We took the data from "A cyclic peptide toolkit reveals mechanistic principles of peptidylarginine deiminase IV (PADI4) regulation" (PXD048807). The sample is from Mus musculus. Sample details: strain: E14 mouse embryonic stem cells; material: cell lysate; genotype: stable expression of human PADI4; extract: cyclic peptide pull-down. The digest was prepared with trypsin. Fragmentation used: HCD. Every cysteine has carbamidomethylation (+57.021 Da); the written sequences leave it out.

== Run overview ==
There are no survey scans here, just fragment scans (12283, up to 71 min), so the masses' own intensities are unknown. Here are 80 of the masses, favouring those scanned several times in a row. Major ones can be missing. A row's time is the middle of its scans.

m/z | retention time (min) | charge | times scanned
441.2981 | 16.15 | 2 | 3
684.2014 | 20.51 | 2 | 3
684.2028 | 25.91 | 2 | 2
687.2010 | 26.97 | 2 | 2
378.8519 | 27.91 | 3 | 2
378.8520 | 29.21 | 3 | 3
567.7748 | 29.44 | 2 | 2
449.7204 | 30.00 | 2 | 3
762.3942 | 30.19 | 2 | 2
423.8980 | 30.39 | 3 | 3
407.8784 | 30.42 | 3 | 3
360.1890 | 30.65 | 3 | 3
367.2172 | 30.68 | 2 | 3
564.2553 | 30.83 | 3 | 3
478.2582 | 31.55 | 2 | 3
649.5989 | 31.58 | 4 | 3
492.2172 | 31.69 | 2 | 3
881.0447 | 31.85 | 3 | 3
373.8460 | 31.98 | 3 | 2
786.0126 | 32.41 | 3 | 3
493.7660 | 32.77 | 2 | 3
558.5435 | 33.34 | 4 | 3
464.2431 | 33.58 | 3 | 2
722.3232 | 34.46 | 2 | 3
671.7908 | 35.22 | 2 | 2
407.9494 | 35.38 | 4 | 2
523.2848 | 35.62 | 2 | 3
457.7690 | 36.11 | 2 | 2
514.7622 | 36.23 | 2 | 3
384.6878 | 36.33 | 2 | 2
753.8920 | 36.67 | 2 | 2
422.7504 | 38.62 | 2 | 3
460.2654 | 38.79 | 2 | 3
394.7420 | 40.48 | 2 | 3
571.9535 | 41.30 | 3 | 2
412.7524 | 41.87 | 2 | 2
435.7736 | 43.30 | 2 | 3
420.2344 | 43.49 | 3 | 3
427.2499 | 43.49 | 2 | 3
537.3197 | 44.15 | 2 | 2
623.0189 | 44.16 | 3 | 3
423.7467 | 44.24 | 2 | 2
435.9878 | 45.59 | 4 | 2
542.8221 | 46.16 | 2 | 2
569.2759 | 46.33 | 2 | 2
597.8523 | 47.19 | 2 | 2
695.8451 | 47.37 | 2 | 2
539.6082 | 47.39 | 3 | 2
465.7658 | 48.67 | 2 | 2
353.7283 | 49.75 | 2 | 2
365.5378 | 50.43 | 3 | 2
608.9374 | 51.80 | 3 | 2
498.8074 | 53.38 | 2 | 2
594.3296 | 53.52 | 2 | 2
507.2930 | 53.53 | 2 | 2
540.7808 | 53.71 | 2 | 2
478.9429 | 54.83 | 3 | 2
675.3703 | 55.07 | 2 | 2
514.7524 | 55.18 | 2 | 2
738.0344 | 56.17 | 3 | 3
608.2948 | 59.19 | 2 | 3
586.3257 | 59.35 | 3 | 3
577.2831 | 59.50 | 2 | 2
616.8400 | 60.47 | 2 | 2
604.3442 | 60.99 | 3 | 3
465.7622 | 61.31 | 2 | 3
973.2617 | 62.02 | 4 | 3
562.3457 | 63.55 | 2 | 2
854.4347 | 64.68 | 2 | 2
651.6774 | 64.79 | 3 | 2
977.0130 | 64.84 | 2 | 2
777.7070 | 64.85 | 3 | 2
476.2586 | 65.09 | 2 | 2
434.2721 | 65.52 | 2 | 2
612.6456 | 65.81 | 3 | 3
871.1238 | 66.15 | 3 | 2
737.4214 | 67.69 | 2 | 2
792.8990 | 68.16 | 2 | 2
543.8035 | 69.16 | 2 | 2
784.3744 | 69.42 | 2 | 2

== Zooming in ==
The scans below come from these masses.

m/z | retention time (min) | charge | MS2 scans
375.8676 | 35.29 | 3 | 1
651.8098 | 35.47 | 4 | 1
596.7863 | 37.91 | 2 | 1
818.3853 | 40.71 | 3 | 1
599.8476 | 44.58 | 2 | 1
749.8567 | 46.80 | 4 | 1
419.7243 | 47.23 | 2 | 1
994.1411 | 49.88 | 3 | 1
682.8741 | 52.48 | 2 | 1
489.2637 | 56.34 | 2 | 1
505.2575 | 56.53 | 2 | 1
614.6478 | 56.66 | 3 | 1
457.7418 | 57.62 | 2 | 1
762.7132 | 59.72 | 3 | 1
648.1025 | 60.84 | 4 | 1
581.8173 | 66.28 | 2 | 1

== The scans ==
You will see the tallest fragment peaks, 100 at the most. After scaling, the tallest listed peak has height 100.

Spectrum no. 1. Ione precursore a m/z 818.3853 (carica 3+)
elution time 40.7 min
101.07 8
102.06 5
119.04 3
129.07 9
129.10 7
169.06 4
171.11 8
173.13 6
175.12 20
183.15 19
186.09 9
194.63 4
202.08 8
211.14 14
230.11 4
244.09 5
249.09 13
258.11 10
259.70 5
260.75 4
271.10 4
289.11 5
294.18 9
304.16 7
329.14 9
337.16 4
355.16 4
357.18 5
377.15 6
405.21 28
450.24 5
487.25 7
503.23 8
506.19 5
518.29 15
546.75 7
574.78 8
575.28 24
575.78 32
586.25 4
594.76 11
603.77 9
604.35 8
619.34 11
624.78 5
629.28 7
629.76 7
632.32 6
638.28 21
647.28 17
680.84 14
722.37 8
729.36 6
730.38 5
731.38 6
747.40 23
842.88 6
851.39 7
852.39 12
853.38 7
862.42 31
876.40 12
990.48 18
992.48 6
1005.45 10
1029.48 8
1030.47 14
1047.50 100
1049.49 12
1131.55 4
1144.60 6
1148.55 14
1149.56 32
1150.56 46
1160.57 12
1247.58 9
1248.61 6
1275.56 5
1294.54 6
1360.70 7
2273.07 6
Matches:
1. M[+15.9949]TQEKLEESNSIGQDQTLTER, near certain, 99%
Matched peaks:
- 175.12: y1
- 304.16: y2
- 405.21: y3
- 518.29: y4
- 619.34: y5
- 747.40: y6
- 862.42: y7
- 990.48: y8
- 1047.50: y9
- 249.09: b2
- 377.15: b3
- 506.19: b4
- 876.40: b7
- 1005.45: b8
- 503.23: b8++
- 546.75: b9++
- 603.77: b10++
- 647.28: b11++
- 730.38: y6-NH3
- 1030.47: y9-NH3
- 729.36: b6-H2O
- 594.76: b10-H2O++
- 1275.56: b11-H2O
- 638.28: b11-H2O++
- 171.11: int. IG
- 186.09: int. GQ
- 202.08: int. SN
- 230.11: int. TQ
- 244.09: int. QD
- 258.11: int. QE
- 271.10: int. SNS-H2O
- 289.11: int. SNS
- 487.25: int. TQEK
- 101.07: imm(Q)
- 102.06: imm(E)

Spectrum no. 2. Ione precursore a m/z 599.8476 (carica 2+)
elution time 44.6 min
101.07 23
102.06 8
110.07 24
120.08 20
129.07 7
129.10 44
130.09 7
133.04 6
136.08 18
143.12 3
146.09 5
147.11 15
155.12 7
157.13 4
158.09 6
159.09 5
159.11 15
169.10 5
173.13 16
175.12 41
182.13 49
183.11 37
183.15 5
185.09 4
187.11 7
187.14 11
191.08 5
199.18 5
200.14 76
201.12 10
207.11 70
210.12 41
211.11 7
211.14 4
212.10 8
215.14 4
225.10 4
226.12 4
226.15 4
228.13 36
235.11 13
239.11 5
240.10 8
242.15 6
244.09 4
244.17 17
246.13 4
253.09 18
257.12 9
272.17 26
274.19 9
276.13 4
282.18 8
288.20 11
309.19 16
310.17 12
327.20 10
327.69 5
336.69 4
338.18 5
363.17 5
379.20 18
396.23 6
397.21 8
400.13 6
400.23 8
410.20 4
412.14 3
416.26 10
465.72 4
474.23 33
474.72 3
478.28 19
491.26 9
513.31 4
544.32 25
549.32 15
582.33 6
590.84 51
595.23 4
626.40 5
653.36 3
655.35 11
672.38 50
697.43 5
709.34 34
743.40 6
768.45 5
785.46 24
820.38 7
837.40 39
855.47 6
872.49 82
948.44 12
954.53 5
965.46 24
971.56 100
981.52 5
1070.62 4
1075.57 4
Matches:
1. QVVSLQQQLR, near certain, 99%
Matched peaks:
- 175.12: y1
- 288.20: y2
- 416.26: y3
- 544.32: y4
- 672.38: y5
- 336.69: y5++
- 785.46: y6
- 872.49: y7
- 971.56: y8
- 228.13: b2
- 327.20: b3
- 158.09: y1-NH3
- 655.35: y5-NH3
- 855.47: y7-NH3
- 954.53: y8-NH3
- 210.12: b2-H2O
- 211.11: b2-NH3
- 309.19: b3-H2O
- 310.17: b3-NH3
- 396.23: b4-H2O
- 397.21: b4-NH3
- 101.07: a1
- 200.14: a2
- 590.84: parent-H2O++
- 159.11: int. VS-CO
- 169.10: int. VS-H2O
- 173.13: int. SL-CO
- 183.11: int. SL-H2O
- 187.11: int. VS
- 201.12: int. SL
- 242.15: int. LQ
- 257.12: int. QQ

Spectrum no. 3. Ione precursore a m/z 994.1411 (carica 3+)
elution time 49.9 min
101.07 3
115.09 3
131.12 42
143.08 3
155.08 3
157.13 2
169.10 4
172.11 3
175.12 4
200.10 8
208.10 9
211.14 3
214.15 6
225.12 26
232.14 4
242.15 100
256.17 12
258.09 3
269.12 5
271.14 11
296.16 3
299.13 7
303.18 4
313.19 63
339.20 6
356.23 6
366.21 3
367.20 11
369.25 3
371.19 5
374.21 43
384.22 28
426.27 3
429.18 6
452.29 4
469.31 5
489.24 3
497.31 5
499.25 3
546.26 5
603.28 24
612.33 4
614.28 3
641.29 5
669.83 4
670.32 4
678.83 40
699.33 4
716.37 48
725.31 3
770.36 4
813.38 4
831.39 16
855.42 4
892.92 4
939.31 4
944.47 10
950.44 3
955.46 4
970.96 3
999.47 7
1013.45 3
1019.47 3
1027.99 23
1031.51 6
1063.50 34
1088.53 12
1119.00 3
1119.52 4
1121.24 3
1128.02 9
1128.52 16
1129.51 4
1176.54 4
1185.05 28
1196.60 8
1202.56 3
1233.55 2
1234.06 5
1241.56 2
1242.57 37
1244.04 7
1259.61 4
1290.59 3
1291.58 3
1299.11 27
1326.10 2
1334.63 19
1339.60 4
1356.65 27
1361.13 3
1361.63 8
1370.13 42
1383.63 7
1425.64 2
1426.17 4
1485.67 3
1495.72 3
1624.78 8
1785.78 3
Matches:
1. LQAALDNEAGGRPAMEPGNGSLDLGGDAAGR, near certain, 99%
Matched peaks:
- 175.12: y1
- 232.14: y2
- 303.18: y3
- 374.21: y4
- 489.24: y5
- 546.26: y6
- 603.28: y7
- 716.37: y8
- 831.39: y9
- 944.47: y10
- 1031.51: y11
- 1088.53: y12
- 1356.65: y15
- 678.83: y15++
- 892.92: y19++
- 970.96: y20++
- 999.47: y21++
- 1027.99: y22++
- 1063.50: y23++
- 1128.02: y24++
- 1185.05: y25++
- 1242.57: y26++
- 1299.11: y27++
- 1334.63: y28++
- 1370.13: y29++
- 242.15: b2
- 313.19: b3
- 384.22: b4
- 497.31: b5
- 612.33: b6
- 855.42: b8
- 1196.60: b12
- 1495.72: b15
- 1624.78: b16
- 813.38: y9-H2O
- 669.83: y15-H2O++
- 670.32: y15-NH3++
- 1019.47: y22-NH3++
- 1119.52: y24-NH3++
- 1176.54: y25-NH3++
- 1233.55: y26-H2O++
- 1290.59: y27-NH3++
- 1326.10: y28-NH3++
- 1361.13: y29-H2O++
- 1361.63: y29-NH3++
- 1425.64: y30-NH3++
- 225.12: b2-NH3
- 296.16: b3-NH3
- 366.21: b4-H2O
- 367.20: b4-NH3
- 214.15: a2
- 356.23: a4
- 469.31: a5
- 115.09: int. AA-CO
- 143.08: int. AA
- 155.08: int. PG
- 169.10: int. PA
- 172.11: int. QA-CO
- 200.10: int. QA
- 256.17: int. AAL
- 269.12: int. PGN
- 271.14: int. QAA
- 371.19: int. AALD
- 429.18: int. PAME
- 101.07: imm(Q)
- 1128.52: y24++ iso1

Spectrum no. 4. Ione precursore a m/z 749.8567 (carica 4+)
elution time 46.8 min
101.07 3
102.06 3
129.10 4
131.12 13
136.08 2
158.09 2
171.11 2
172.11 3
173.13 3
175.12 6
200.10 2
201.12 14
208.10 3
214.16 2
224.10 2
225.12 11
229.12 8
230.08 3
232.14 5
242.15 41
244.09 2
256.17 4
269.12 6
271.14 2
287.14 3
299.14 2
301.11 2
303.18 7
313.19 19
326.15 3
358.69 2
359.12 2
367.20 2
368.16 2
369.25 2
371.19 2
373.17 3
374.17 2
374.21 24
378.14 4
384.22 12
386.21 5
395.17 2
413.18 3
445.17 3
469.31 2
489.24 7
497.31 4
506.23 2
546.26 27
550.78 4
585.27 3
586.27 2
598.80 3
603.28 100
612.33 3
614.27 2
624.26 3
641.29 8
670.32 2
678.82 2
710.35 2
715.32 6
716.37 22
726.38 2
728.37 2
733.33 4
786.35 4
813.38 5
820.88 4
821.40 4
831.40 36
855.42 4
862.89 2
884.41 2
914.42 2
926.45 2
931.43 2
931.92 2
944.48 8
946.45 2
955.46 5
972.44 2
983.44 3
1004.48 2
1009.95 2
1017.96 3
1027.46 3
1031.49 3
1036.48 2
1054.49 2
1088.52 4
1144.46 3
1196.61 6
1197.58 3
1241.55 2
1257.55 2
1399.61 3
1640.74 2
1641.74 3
Compared with scan 3, this peptide measures about 16.00 Da heavier. The peaks in common include that scan's y5, y6, y7, y8, y9, y10, y12 and y15++.
Matches:
1. LQAALDNEAGGRPAM[+15.9949]EPGNGSLDLGGDAAGR, near certain, 99%
Matched peaks:
- 175.12: y1
- 232.14: y2
- 303.18: y3
- 374.21: y4
- 489.24: y5
- 546.26: y6
- 603.28: y7
- 716.37: y8
- 358.69: y8++
- 831.40: y9
- 944.48: y10
- 1088.52: y12
- 678.82: y15++
- 242.15: b2
- 313.19: b3
- 384.22: b4
- 497.31: b5
- 612.33: b6
- 726.38: b7
- 855.42: b8
- 926.45: b9
- 1196.61: b12
- 598.80: b12++
- 820.88: b16++
- 1197.58: b24++
- 158.09: y1-NH3
- 585.27: y7-H2O
- 813.38: y9-H2O
- 670.32: y15-NH3++
- 1027.46: y22-NH3++
- 1241.55: y26-H2O++
- 225.12: b2-NH3
- 367.20: b4-NH3
- 1017.96: b21-H2O++
- 214.16: a2
- 469.31: a5
- 171.11: int. LG
- 172.11: int. QA-CO
- 173.13: int. SL-CO
- 200.10: int. QA
- 201.12: int. SL
- 229.12: int. LD
- 230.08: int. DN
- 244.09: int. NE
- 256.17: int. AAL
- 269.12: int. PGN
- 271.14: int. QAA
- 301.11: int. GGDA
- 326.15: int. PGNG
- 359.12: int. DNE
- 371.19: int. AALD
- 373.17: int. GSLD
- 413.18: int. PGNGS
- 445.17: int. PAM[+15.9949]E
- 101.07: imm(Q)
- 102.06: imm(E)

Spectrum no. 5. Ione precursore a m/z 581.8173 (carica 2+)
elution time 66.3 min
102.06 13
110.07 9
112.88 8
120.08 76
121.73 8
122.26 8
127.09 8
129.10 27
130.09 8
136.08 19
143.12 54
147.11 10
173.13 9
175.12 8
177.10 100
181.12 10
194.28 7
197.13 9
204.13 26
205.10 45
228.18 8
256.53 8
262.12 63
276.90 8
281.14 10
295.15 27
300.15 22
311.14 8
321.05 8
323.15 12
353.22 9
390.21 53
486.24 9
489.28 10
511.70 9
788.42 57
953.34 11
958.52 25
Matches:
1. GFGIGELVWGK, near certain, 99%
Matched peaks:
- 147.11: y1
- 204.13: y2
- 390.21: y3
- 489.28: y4
- 788.42: y7
- 958.52: y9
- 205.10: b2
- 262.12: b3
- 129.10: y1-H2O
- 130.09: y1-NH3
- 177.10: a2
- 300.15: int. IGE
- 102.06: imm(E)
- 120.08: imm(F)

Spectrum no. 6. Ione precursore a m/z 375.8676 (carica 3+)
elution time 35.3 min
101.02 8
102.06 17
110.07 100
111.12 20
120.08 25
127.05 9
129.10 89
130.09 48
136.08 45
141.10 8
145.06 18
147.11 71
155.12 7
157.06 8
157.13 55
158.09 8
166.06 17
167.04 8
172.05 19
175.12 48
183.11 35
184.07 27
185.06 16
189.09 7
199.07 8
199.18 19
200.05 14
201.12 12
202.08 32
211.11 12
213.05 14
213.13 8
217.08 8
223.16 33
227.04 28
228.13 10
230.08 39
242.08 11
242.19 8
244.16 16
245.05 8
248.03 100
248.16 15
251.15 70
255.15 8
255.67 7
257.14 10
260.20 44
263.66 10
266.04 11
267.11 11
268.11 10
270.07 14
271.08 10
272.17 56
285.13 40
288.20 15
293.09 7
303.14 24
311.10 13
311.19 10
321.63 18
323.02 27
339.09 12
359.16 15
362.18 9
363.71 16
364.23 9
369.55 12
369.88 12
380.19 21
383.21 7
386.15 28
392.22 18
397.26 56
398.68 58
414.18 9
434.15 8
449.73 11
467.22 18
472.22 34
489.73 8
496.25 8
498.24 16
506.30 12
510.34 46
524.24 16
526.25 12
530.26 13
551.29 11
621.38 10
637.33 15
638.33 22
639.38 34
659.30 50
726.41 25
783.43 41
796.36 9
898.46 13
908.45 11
Matches:
1. INDGSEIHIK, near certain, 99%
Matched peaks:
- 147.11: y1
- 260.20: y2
- 397.26: y3
- 510.34: y4
- 255.67: y4++
- 639.38: y5
- 726.41: y6
- 363.71: y6++
- 783.43: y7
- 392.22: y7++
- 898.46: y8
- 449.73: y8++
- 228.13: b2
- 129.10: y1-H2O
- 130.09: y1-NH3
- 242.19: y2-H2O
- 621.38: y5-H2O
- 311.19: y5-H2O++
- 383.21: y7-H2O++
- 498.24: y9-NH3++
- 211.11: b2-NH3
- 362.18: int. EIH-H2O
- 364.23: int. IHI
- 380.19: int. EIH
- 467.22: int. SEIH
- 102.06: imm(E)
- 110.07: imm(H)

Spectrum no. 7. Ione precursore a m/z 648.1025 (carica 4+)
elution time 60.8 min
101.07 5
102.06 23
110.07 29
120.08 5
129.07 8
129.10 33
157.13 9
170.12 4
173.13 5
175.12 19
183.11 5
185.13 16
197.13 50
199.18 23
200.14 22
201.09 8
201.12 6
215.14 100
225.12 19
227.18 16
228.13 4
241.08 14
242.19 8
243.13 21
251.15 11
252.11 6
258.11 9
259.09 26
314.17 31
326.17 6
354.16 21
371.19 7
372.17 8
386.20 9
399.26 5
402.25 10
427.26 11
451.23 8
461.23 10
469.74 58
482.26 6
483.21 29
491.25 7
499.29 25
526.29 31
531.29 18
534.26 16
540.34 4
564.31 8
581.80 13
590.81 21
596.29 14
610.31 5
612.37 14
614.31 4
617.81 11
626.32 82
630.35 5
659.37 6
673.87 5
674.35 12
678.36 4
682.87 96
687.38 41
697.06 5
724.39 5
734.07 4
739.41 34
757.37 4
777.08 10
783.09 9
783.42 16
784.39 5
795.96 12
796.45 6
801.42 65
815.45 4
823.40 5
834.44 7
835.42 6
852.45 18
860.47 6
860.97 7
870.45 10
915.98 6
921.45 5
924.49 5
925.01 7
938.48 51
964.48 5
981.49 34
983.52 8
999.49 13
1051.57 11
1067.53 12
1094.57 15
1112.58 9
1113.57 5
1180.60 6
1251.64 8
Matches:
1. EIEELKQELILAEIHNGVEQVR, near certain, 99%
Matched peaks:
- 175.12: y1
- 402.25: y3
- 531.29: y4
- 630.35: y5
- 687.38: y6
- 801.42: y7
- 938.48: y8
- 469.74: y8++
- 1051.57: y9
- 526.29: y9++
- 1180.60: y10
- 590.81: y10++
- 1251.64: y11
- 626.32: y11++
- 682.87: y12++
- 739.41: y13++
- 795.96: y14++
- 860.47: y15++
- 924.49: y16++
- 659.37: y17+++
- 697.06: y18+++
- 783.09: y20+++
- 243.13: b2
- 372.17: b3
- 614.31: b5
- 870.45: b7
- 999.49: b8
- 1112.58: b9
- 1094.57: b19++
- 784.39: y7-NH3
- 921.45: y8-NH3
- 461.23: y8-NH3++
- 581.80: y10-H2O++
- 617.81: y11-NH3++
- 673.87: y12-H2O++
- 674.35: y12-NH3++
- 915.98: y16-NH3++
- 225.12: b2-H2O
- 354.16: b3-H2O
- 483.21: b4-H2O
- 596.29: b5-H2O
- 724.39: b6-H2O
- 852.45: b7-H2O
- 981.49: b8-H2O
- 491.25: b8-H2O++
- 102.06: a1
- 215.14: a2
- 157.13: int. LA-CO
- 185.13: int. LA
- 199.18: int. LI-CO
- 200.14: int. QV-CO
- 201.09: int. AE
- 227.18: int. LI
- 228.13: int. QV
- 241.08: int. EE-H2O
- 242.19: int. LK
- 251.15: int. IH
- 252.11: int. HN
- 258.11: int. QE
- 259.09: int. EE
- 314.17: int. LAE
- 371.19: int. QEL
- 386.20: int. KQE
- 451.23: int. AEIH
- 499.29: int. ELKQ
- 101.07: imm(Q)
- 110.07: imm(H)
- 783.42: y20+++ iso1
- 860.97: y15++ iso1

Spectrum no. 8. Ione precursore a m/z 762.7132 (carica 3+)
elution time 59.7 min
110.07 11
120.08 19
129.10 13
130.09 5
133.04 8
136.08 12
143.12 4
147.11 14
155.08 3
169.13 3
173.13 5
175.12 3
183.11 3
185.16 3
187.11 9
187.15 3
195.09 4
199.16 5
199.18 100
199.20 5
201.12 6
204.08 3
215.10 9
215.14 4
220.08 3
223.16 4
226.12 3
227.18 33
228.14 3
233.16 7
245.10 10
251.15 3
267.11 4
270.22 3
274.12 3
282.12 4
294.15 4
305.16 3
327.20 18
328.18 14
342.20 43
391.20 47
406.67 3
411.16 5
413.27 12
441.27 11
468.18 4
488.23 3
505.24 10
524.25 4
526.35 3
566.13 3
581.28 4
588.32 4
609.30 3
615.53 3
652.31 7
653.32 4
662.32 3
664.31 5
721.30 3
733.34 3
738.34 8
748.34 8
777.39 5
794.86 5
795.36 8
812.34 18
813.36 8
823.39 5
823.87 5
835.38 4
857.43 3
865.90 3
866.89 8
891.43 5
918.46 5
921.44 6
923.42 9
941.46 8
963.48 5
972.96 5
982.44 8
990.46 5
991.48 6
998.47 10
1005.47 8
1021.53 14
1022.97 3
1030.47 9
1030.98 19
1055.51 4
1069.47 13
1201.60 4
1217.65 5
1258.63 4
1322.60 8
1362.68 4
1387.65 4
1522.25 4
Matches:
1. LLDVLSGHEGPVSGLCFNPM[+15.9949]K, near certain, 99%
Matched peaks:
- 147.11: y1
- 294.15: y2
- 391.20: y3
- 505.24: y4
- 652.31: y5
- 812.34: y6
- 406.67: y6++
- 982.44: y8
- 1069.47: y9
- 1322.60: y12
- 794.86: y14++
- 823.39: y15++
- 866.89: y16++
- 923.42: y17++
- 972.96: y18++
- 1030.47: y19++
- 227.18: b2
- 342.20: b3
- 441.27: b4
- 1021.53: b10
- 1217.65: b12
- 129.10: y1-H2O
- 130.09: y1-NH3
- 327.20: y3-CH4SO
- 488.23: y4-NH3
- 748.34: y6-CH4SO
- 1005.47: y9-CH4SO
- 1201.60: y11-CH4SO
- 891.43: y17-CH4SO++
- 998.47: y19-CH4SO++
- 199.18: a2
- 413.27: a4
- 155.08: int. GP
- 173.13: int. LS-CO
- 183.11: int. LS-H2O
- 187.11: int. VS
- 195.09: int. GH
- 201.12: int. LS
- 215.10: int. DV
- 245.10: int. PM[+15.9949]
- 282.12: int. SGH
- 328.18: int. LDV
- 411.16: int. SGHE
- 110.07: imm(H)
- 120.08: imm(F)
- 133.04: imm(C(cam))
- 795.36: y14++ iso1

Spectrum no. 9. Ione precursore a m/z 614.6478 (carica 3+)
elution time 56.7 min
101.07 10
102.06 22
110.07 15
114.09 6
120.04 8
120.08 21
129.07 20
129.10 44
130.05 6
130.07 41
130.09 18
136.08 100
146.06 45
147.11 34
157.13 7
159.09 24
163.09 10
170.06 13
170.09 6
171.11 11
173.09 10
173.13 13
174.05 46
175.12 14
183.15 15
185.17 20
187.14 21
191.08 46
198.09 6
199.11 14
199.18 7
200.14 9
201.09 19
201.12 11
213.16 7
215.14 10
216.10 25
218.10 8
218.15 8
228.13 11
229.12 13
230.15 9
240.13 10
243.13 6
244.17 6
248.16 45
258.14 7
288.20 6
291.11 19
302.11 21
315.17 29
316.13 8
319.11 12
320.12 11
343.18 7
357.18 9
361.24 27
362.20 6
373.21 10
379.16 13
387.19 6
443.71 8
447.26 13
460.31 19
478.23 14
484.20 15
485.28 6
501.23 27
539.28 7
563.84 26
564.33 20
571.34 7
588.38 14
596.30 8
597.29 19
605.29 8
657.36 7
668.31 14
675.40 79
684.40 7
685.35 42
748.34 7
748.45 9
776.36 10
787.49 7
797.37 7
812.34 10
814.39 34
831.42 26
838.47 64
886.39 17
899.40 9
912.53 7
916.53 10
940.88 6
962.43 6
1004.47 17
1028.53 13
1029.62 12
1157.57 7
Matches:
1. KEENLAEW[+3.9949]YSQVITK, very likely, 90%
Matched peaks:
- 147.11: y1
- 248.16: y2
- 361.24: y3
- 460.31: y4
- 588.38: y5
- 675.40: y6
- 838.47: y7
- 1028.53: y8
- 258.14: b2
- 387.19: b3
- 501.23: b4
- 685.35: b6
- 343.18: b6++
- 814.39: b7
- 1004.47: b8
- 129.10: y1-H2O
- 130.09: y1-NH3
- 571.34: y5-NH3
- 240.13: b2-H2O
- 484.20: b4-NH3
- 596.30: b5-H2O
- 597.29: b5-NH3
- 797.37: b7-NH3
- 230.15: a2
- 315.17: int. SQV
- 357.18: int. ENL
- 379.16: int. YSQ
- 478.23: int. YSQV
- 101.07: imm(Q)
- 102.06: imm(E)
- 136.08: imm(Y)
- 159.09: imm(W)

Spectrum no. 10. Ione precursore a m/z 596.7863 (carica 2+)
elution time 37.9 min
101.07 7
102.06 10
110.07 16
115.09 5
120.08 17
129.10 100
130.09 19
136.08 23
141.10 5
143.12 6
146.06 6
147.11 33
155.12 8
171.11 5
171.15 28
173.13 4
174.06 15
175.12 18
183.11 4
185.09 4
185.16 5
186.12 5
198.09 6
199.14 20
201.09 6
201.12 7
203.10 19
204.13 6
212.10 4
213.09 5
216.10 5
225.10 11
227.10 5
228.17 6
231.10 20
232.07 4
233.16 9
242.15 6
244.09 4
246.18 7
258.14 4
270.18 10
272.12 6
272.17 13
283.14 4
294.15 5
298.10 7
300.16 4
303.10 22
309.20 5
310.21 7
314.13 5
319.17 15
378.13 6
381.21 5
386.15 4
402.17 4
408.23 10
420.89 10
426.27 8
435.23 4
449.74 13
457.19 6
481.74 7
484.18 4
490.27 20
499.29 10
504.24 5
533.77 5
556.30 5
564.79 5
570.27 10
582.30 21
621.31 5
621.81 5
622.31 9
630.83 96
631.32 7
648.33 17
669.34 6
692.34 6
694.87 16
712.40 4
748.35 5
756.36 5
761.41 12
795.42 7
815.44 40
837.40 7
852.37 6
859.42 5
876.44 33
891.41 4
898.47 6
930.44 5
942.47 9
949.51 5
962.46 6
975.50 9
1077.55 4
Matches:
1. TEM[+15.9949]PCQALVK, very likely, 90%
Matched peaks:
- 147.11: y1
- 246.18: y2
- 815.44: y7
- 408.23: y7++
- 481.74: y8++
- 231.10: b2
- 378.13: b3
- 129.10: y1-H2O
- 130.09: y1-NH3
- 228.17: y2-H2O
- 449.74: y8-CH4SO++
- 213.09: b2-H2O
- 314.13: b3-CH4SO
- 203.10: a2
- 564.79: parent-CH4SO++
- 101.07: imm(Q)
- 102.06: imm(E)

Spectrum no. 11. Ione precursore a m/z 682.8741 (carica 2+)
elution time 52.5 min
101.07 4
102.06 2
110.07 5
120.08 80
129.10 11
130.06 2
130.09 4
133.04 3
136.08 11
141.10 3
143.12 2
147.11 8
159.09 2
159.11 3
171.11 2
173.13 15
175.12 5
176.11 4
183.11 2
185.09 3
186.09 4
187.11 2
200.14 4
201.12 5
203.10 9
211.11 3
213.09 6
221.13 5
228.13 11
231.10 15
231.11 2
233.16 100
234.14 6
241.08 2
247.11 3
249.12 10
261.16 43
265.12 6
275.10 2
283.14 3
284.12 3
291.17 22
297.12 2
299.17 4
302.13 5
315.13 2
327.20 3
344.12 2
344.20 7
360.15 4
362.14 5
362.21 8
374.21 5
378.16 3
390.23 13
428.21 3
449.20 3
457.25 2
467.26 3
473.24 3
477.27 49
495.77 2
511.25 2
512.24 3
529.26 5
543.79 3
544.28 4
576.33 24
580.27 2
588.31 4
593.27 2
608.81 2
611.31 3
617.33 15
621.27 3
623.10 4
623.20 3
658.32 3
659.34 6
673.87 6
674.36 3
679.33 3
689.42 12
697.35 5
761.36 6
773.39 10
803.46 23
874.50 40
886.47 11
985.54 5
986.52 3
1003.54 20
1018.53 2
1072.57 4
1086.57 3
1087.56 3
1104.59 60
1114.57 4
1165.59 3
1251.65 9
Matches:
1. IFTEANLVSVGSK, near certain, 99%
Matched peaks:
- 147.11: y1
- 234.14: y2
- 291.17: y3
- 390.23: y4
- 477.27: y5
- 576.33: y6
- 689.42: y7
- 803.46: y8
- 874.50: y9
- 1003.54: y10
- 1104.59: y11
- 1251.65: y12
- 261.16: b2
- 362.21: b3
- 129.10: y1-H2O
- 130.09: y1-NH3
- 985.54: y10-H2O
- 986.52: y10-NH3
- 1087.56: y11-NH3
- 543.79: y11-H2O++
- 617.33: y12-H2O++
- 344.20: b3-H2O
- 473.24: b4-H2O
- 544.28: b5-H2O
- 658.32: b6-H2O
- 1114.57: b11-NH3
- 233.16: a2
- 673.87: parent-H2O++
- 674.36: parent-NH3++
- 159.11: int. VS-CO
- 186.09: int. AN
- 187.11: int. VS
- 200.14: int. NL-CO
- 203.10: int. TE-CO
- 213.09: int. TE-H2O
- 221.13: int. FT-CO
- 228.13: int. NL
- 231.10: int. TE
- 231.11: int. FT-H2O
- 249.12: int. FT
- 284.12: int. TEA-H2O
- 297.12: int. EAN-H2O
- 299.17: int. ANL
- 302.13: int. TEA
- 315.13: int. EAN
- 327.20: int. NLV
- 360.15: int. FTE-H2O
- 378.16: int. FTE
- 428.21: int. EANL
- 449.20: int. FTEA
- 102.06: imm(E)
- 120.08: imm(F)

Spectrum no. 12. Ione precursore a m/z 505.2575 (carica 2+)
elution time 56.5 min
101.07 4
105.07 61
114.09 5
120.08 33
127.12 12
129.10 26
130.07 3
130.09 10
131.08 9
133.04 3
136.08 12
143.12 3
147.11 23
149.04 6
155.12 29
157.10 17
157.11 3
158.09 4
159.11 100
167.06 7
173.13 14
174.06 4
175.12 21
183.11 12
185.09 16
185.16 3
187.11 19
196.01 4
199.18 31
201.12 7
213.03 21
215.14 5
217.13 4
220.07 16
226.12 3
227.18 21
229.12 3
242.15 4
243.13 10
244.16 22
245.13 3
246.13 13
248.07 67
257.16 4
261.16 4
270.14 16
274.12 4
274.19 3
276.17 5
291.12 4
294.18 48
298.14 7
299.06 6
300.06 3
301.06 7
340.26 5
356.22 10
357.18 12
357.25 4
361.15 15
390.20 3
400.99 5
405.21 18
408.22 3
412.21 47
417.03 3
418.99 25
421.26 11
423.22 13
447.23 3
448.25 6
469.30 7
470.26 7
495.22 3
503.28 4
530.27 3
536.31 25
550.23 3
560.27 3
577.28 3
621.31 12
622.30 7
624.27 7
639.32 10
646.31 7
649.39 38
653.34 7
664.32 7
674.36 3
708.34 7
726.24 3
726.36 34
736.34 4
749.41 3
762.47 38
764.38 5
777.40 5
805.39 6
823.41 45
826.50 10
Matches:
1. SVPSW[+31.9898]FVR, very likely, 90%
Matched peaks:
- 175.12: y1
- 274.19: y2
- 421.26: y3
- 639.32: y4
- 726.36: y5
- 823.41: y6
- 412.21: y6++
- 187.11: b2
- 157.11: y1-H2O
- 158.09: y1-NH3
- 257.16: y2-NH3
- 621.31: y4-H2O
- 622.30: y4-NH3
- 708.34: y5-H2O
- 805.39: y6-H2O
- 159.11: a2
- 550.23: int. PSW[+31.9898]F
- 120.08: imm(F)

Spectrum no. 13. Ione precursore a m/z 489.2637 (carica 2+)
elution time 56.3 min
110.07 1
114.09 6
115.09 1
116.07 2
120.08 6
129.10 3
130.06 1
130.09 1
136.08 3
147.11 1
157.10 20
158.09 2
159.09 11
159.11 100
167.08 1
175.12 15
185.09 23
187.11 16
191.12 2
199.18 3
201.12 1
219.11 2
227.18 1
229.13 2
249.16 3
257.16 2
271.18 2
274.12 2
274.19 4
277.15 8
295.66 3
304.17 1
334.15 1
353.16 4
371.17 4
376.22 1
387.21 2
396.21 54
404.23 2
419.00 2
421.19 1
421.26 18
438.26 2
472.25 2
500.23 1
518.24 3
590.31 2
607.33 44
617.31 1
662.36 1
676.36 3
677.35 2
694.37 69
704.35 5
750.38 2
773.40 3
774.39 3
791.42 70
Against scan 12, the neutral mass is about 31.99 Da lighter. Shared peaks include scan 12's b2, y1, y2 and y3. Moved by the same mass, divided by the ion's charge: scan 12's y4 to 607.33, y5 to 694.37, y6 to 791.42, y6++ to 396.21.
Matches:
1. SVPSWFVR, near certain, 99%
Matched peaks:
- 175.12: y1
- 274.19: y2
- 421.26: y3
- 607.33: y4
- 304.17: y4++
- 694.37: y5
- 791.42: y6
- 396.21: y6++
- 187.11: b2
- 158.09: y1-NH3
- 257.16: y2-NH3
- 404.23: y3-NH3
- 590.31: y4-NH3
- 295.66: y4-NH3++
- 676.36: y5-H2O
- 773.40: y6-H2O
- 774.39: y6-NH3
- 387.21: y6-H2O++
- 159.11: a2
- 157.10: int. PS-CO
- 167.08: int. PS-H2O
- 185.09: int. PS
- 274.12: int. SW
- 334.15: int. WF
- 353.16: int. PSW-H2O
- 371.17: int. PSW
- 518.24: int. PSWF
- 617.31: int. PSWFV
- 120.08: imm(F)
- 159.09: imm(W)

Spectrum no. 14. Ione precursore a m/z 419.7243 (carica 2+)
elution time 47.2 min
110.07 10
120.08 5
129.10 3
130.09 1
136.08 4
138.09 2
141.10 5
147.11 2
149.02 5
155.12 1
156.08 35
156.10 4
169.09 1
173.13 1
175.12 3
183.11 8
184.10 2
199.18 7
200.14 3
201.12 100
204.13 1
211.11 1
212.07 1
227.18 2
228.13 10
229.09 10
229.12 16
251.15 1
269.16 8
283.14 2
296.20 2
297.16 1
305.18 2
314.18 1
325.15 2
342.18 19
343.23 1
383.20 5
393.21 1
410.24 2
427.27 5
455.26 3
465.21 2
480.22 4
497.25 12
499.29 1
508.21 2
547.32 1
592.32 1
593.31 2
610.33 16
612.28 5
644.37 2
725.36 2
Matches:
1. DLLNNIH, near certain, 99%
Matched peaks:
- 156.08: y1
- 269.16: y2
- 383.20: y3
- 497.25: y4
- 610.33: y5
- 229.12: b2
- 251.15: y2-H2O
- 480.22: y4-NH3
- 593.31: y5-NH3
- 297.16: y5-NH3++
- 211.11: b2-H2O
- 201.12: a2
- 199.18: int. LL-CO
- 200.14: int. LN-CO
- 227.18: int. LL
- 228.13: int. LN
- 229.09: int. NN
- 342.18: int. LNN
- 455.26: int. LLNN
- 110.07: imm(H)

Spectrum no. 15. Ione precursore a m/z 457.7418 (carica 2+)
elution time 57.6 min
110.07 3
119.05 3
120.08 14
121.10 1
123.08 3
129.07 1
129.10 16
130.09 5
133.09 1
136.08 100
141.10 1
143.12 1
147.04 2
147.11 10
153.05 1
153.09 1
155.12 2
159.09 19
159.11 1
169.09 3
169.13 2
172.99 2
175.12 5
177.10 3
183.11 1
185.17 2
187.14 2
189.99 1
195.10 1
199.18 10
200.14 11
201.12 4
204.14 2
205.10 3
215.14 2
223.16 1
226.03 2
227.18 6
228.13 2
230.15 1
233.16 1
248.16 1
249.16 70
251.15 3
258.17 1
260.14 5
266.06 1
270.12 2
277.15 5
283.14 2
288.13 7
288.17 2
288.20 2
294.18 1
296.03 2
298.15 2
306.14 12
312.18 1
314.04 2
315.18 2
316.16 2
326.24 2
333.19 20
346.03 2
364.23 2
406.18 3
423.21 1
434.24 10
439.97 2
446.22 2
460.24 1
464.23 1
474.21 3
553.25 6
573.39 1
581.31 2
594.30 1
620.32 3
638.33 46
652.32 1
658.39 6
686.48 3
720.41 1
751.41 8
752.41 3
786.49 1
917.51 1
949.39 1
Matches:
1. YIGFTWK, near certain, 99%
Matched peaks:
- 147.11: y1
- 333.19: y2
- 434.24: y3
- 581.31: y4
- 638.33: y5
- 751.41: y6
- 277.15: b2
- 129.10: y1-H2O
- 130.09: y1-NH3
- 315.18: y2-H2O
- 620.32: y5-H2O
- 316.16: b3-H2O
- 249.16: a2
- 177.10: int. GF-CO
- 205.10: int. GF
- 260.14: int. TW-CO
- 270.12: int. TW-H2O
- 288.13: int. TW
- 306.14: int. GFT
- 120.08: imm(F)
- 136.08: imm(Y)
- 159.09: imm(W)

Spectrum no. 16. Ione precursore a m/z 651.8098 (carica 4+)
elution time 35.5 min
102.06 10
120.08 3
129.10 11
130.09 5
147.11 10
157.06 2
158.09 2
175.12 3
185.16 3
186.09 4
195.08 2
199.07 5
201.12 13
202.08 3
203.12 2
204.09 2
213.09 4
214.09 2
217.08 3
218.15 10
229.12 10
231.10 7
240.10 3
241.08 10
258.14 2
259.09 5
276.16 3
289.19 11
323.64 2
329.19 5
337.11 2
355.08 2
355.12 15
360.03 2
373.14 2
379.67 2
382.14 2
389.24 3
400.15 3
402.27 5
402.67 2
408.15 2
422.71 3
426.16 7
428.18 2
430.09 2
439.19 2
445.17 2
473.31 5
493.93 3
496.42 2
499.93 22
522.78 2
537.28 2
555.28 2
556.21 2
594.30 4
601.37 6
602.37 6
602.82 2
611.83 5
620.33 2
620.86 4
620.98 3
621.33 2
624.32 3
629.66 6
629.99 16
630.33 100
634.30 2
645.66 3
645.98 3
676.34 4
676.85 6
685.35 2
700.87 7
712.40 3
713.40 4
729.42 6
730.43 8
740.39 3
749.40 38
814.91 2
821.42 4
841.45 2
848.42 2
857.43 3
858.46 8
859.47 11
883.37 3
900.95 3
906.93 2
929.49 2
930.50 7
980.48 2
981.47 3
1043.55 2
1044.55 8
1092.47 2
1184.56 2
Matches:
1. VESNSEGTSSEPCADRPNAVKLEK, very likely, 90%
Matched peaks:
- 147.11: y1
- 276.16: y2
- 389.24: y3
- 620.86: y11++
- 700.87: y12++
- 749.40: y13++
- 499.93: y13+++
- 857.43: y15++
- 900.95: y16++
- 229.12: b2
- 129.10: y1-H2O
- 130.09: y1-NH3
- 258.14: y2-H2O
- 740.39: y13-H2O++
- 848.42: y15-H2O++
- 201.12: a2
- 102.06: imm(E)

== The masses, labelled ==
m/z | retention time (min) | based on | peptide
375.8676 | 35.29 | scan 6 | INDGSEIHIK
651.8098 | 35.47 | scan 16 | VESNSEGTSSEPCADRPNAVKLEK
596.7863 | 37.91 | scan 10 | TEM[+15.9949]PCQALVK
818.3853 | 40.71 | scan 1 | M[+15.9949]TQEKLEESNSIGQDQTLTER
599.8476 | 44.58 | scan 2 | QVVSLQQQLR
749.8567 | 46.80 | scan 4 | LQAALDNEAGGRPAM[+15.9949]EPGNGSLDLGGDAAGR
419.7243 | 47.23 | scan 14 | DLLNNIH
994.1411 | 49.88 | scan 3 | LQAALDNEAGGRPAMEPGNGSLDLGGDAAGR
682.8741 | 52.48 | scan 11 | IFTEANLVSVGSK
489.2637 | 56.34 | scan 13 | SVPSWFVR
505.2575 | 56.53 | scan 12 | SVPSW[+31.9898]FVR
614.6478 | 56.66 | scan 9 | KEENLAEW[+3.9949]YSQVITK
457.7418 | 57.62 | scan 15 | YIGFTWK
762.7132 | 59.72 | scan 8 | LLDVLSGHEGPVSGLCFNPM[+15.9949]K
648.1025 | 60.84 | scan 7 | EIEELKQELILAEIHNGVEQVR
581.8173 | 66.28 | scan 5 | GFGIGELVWGK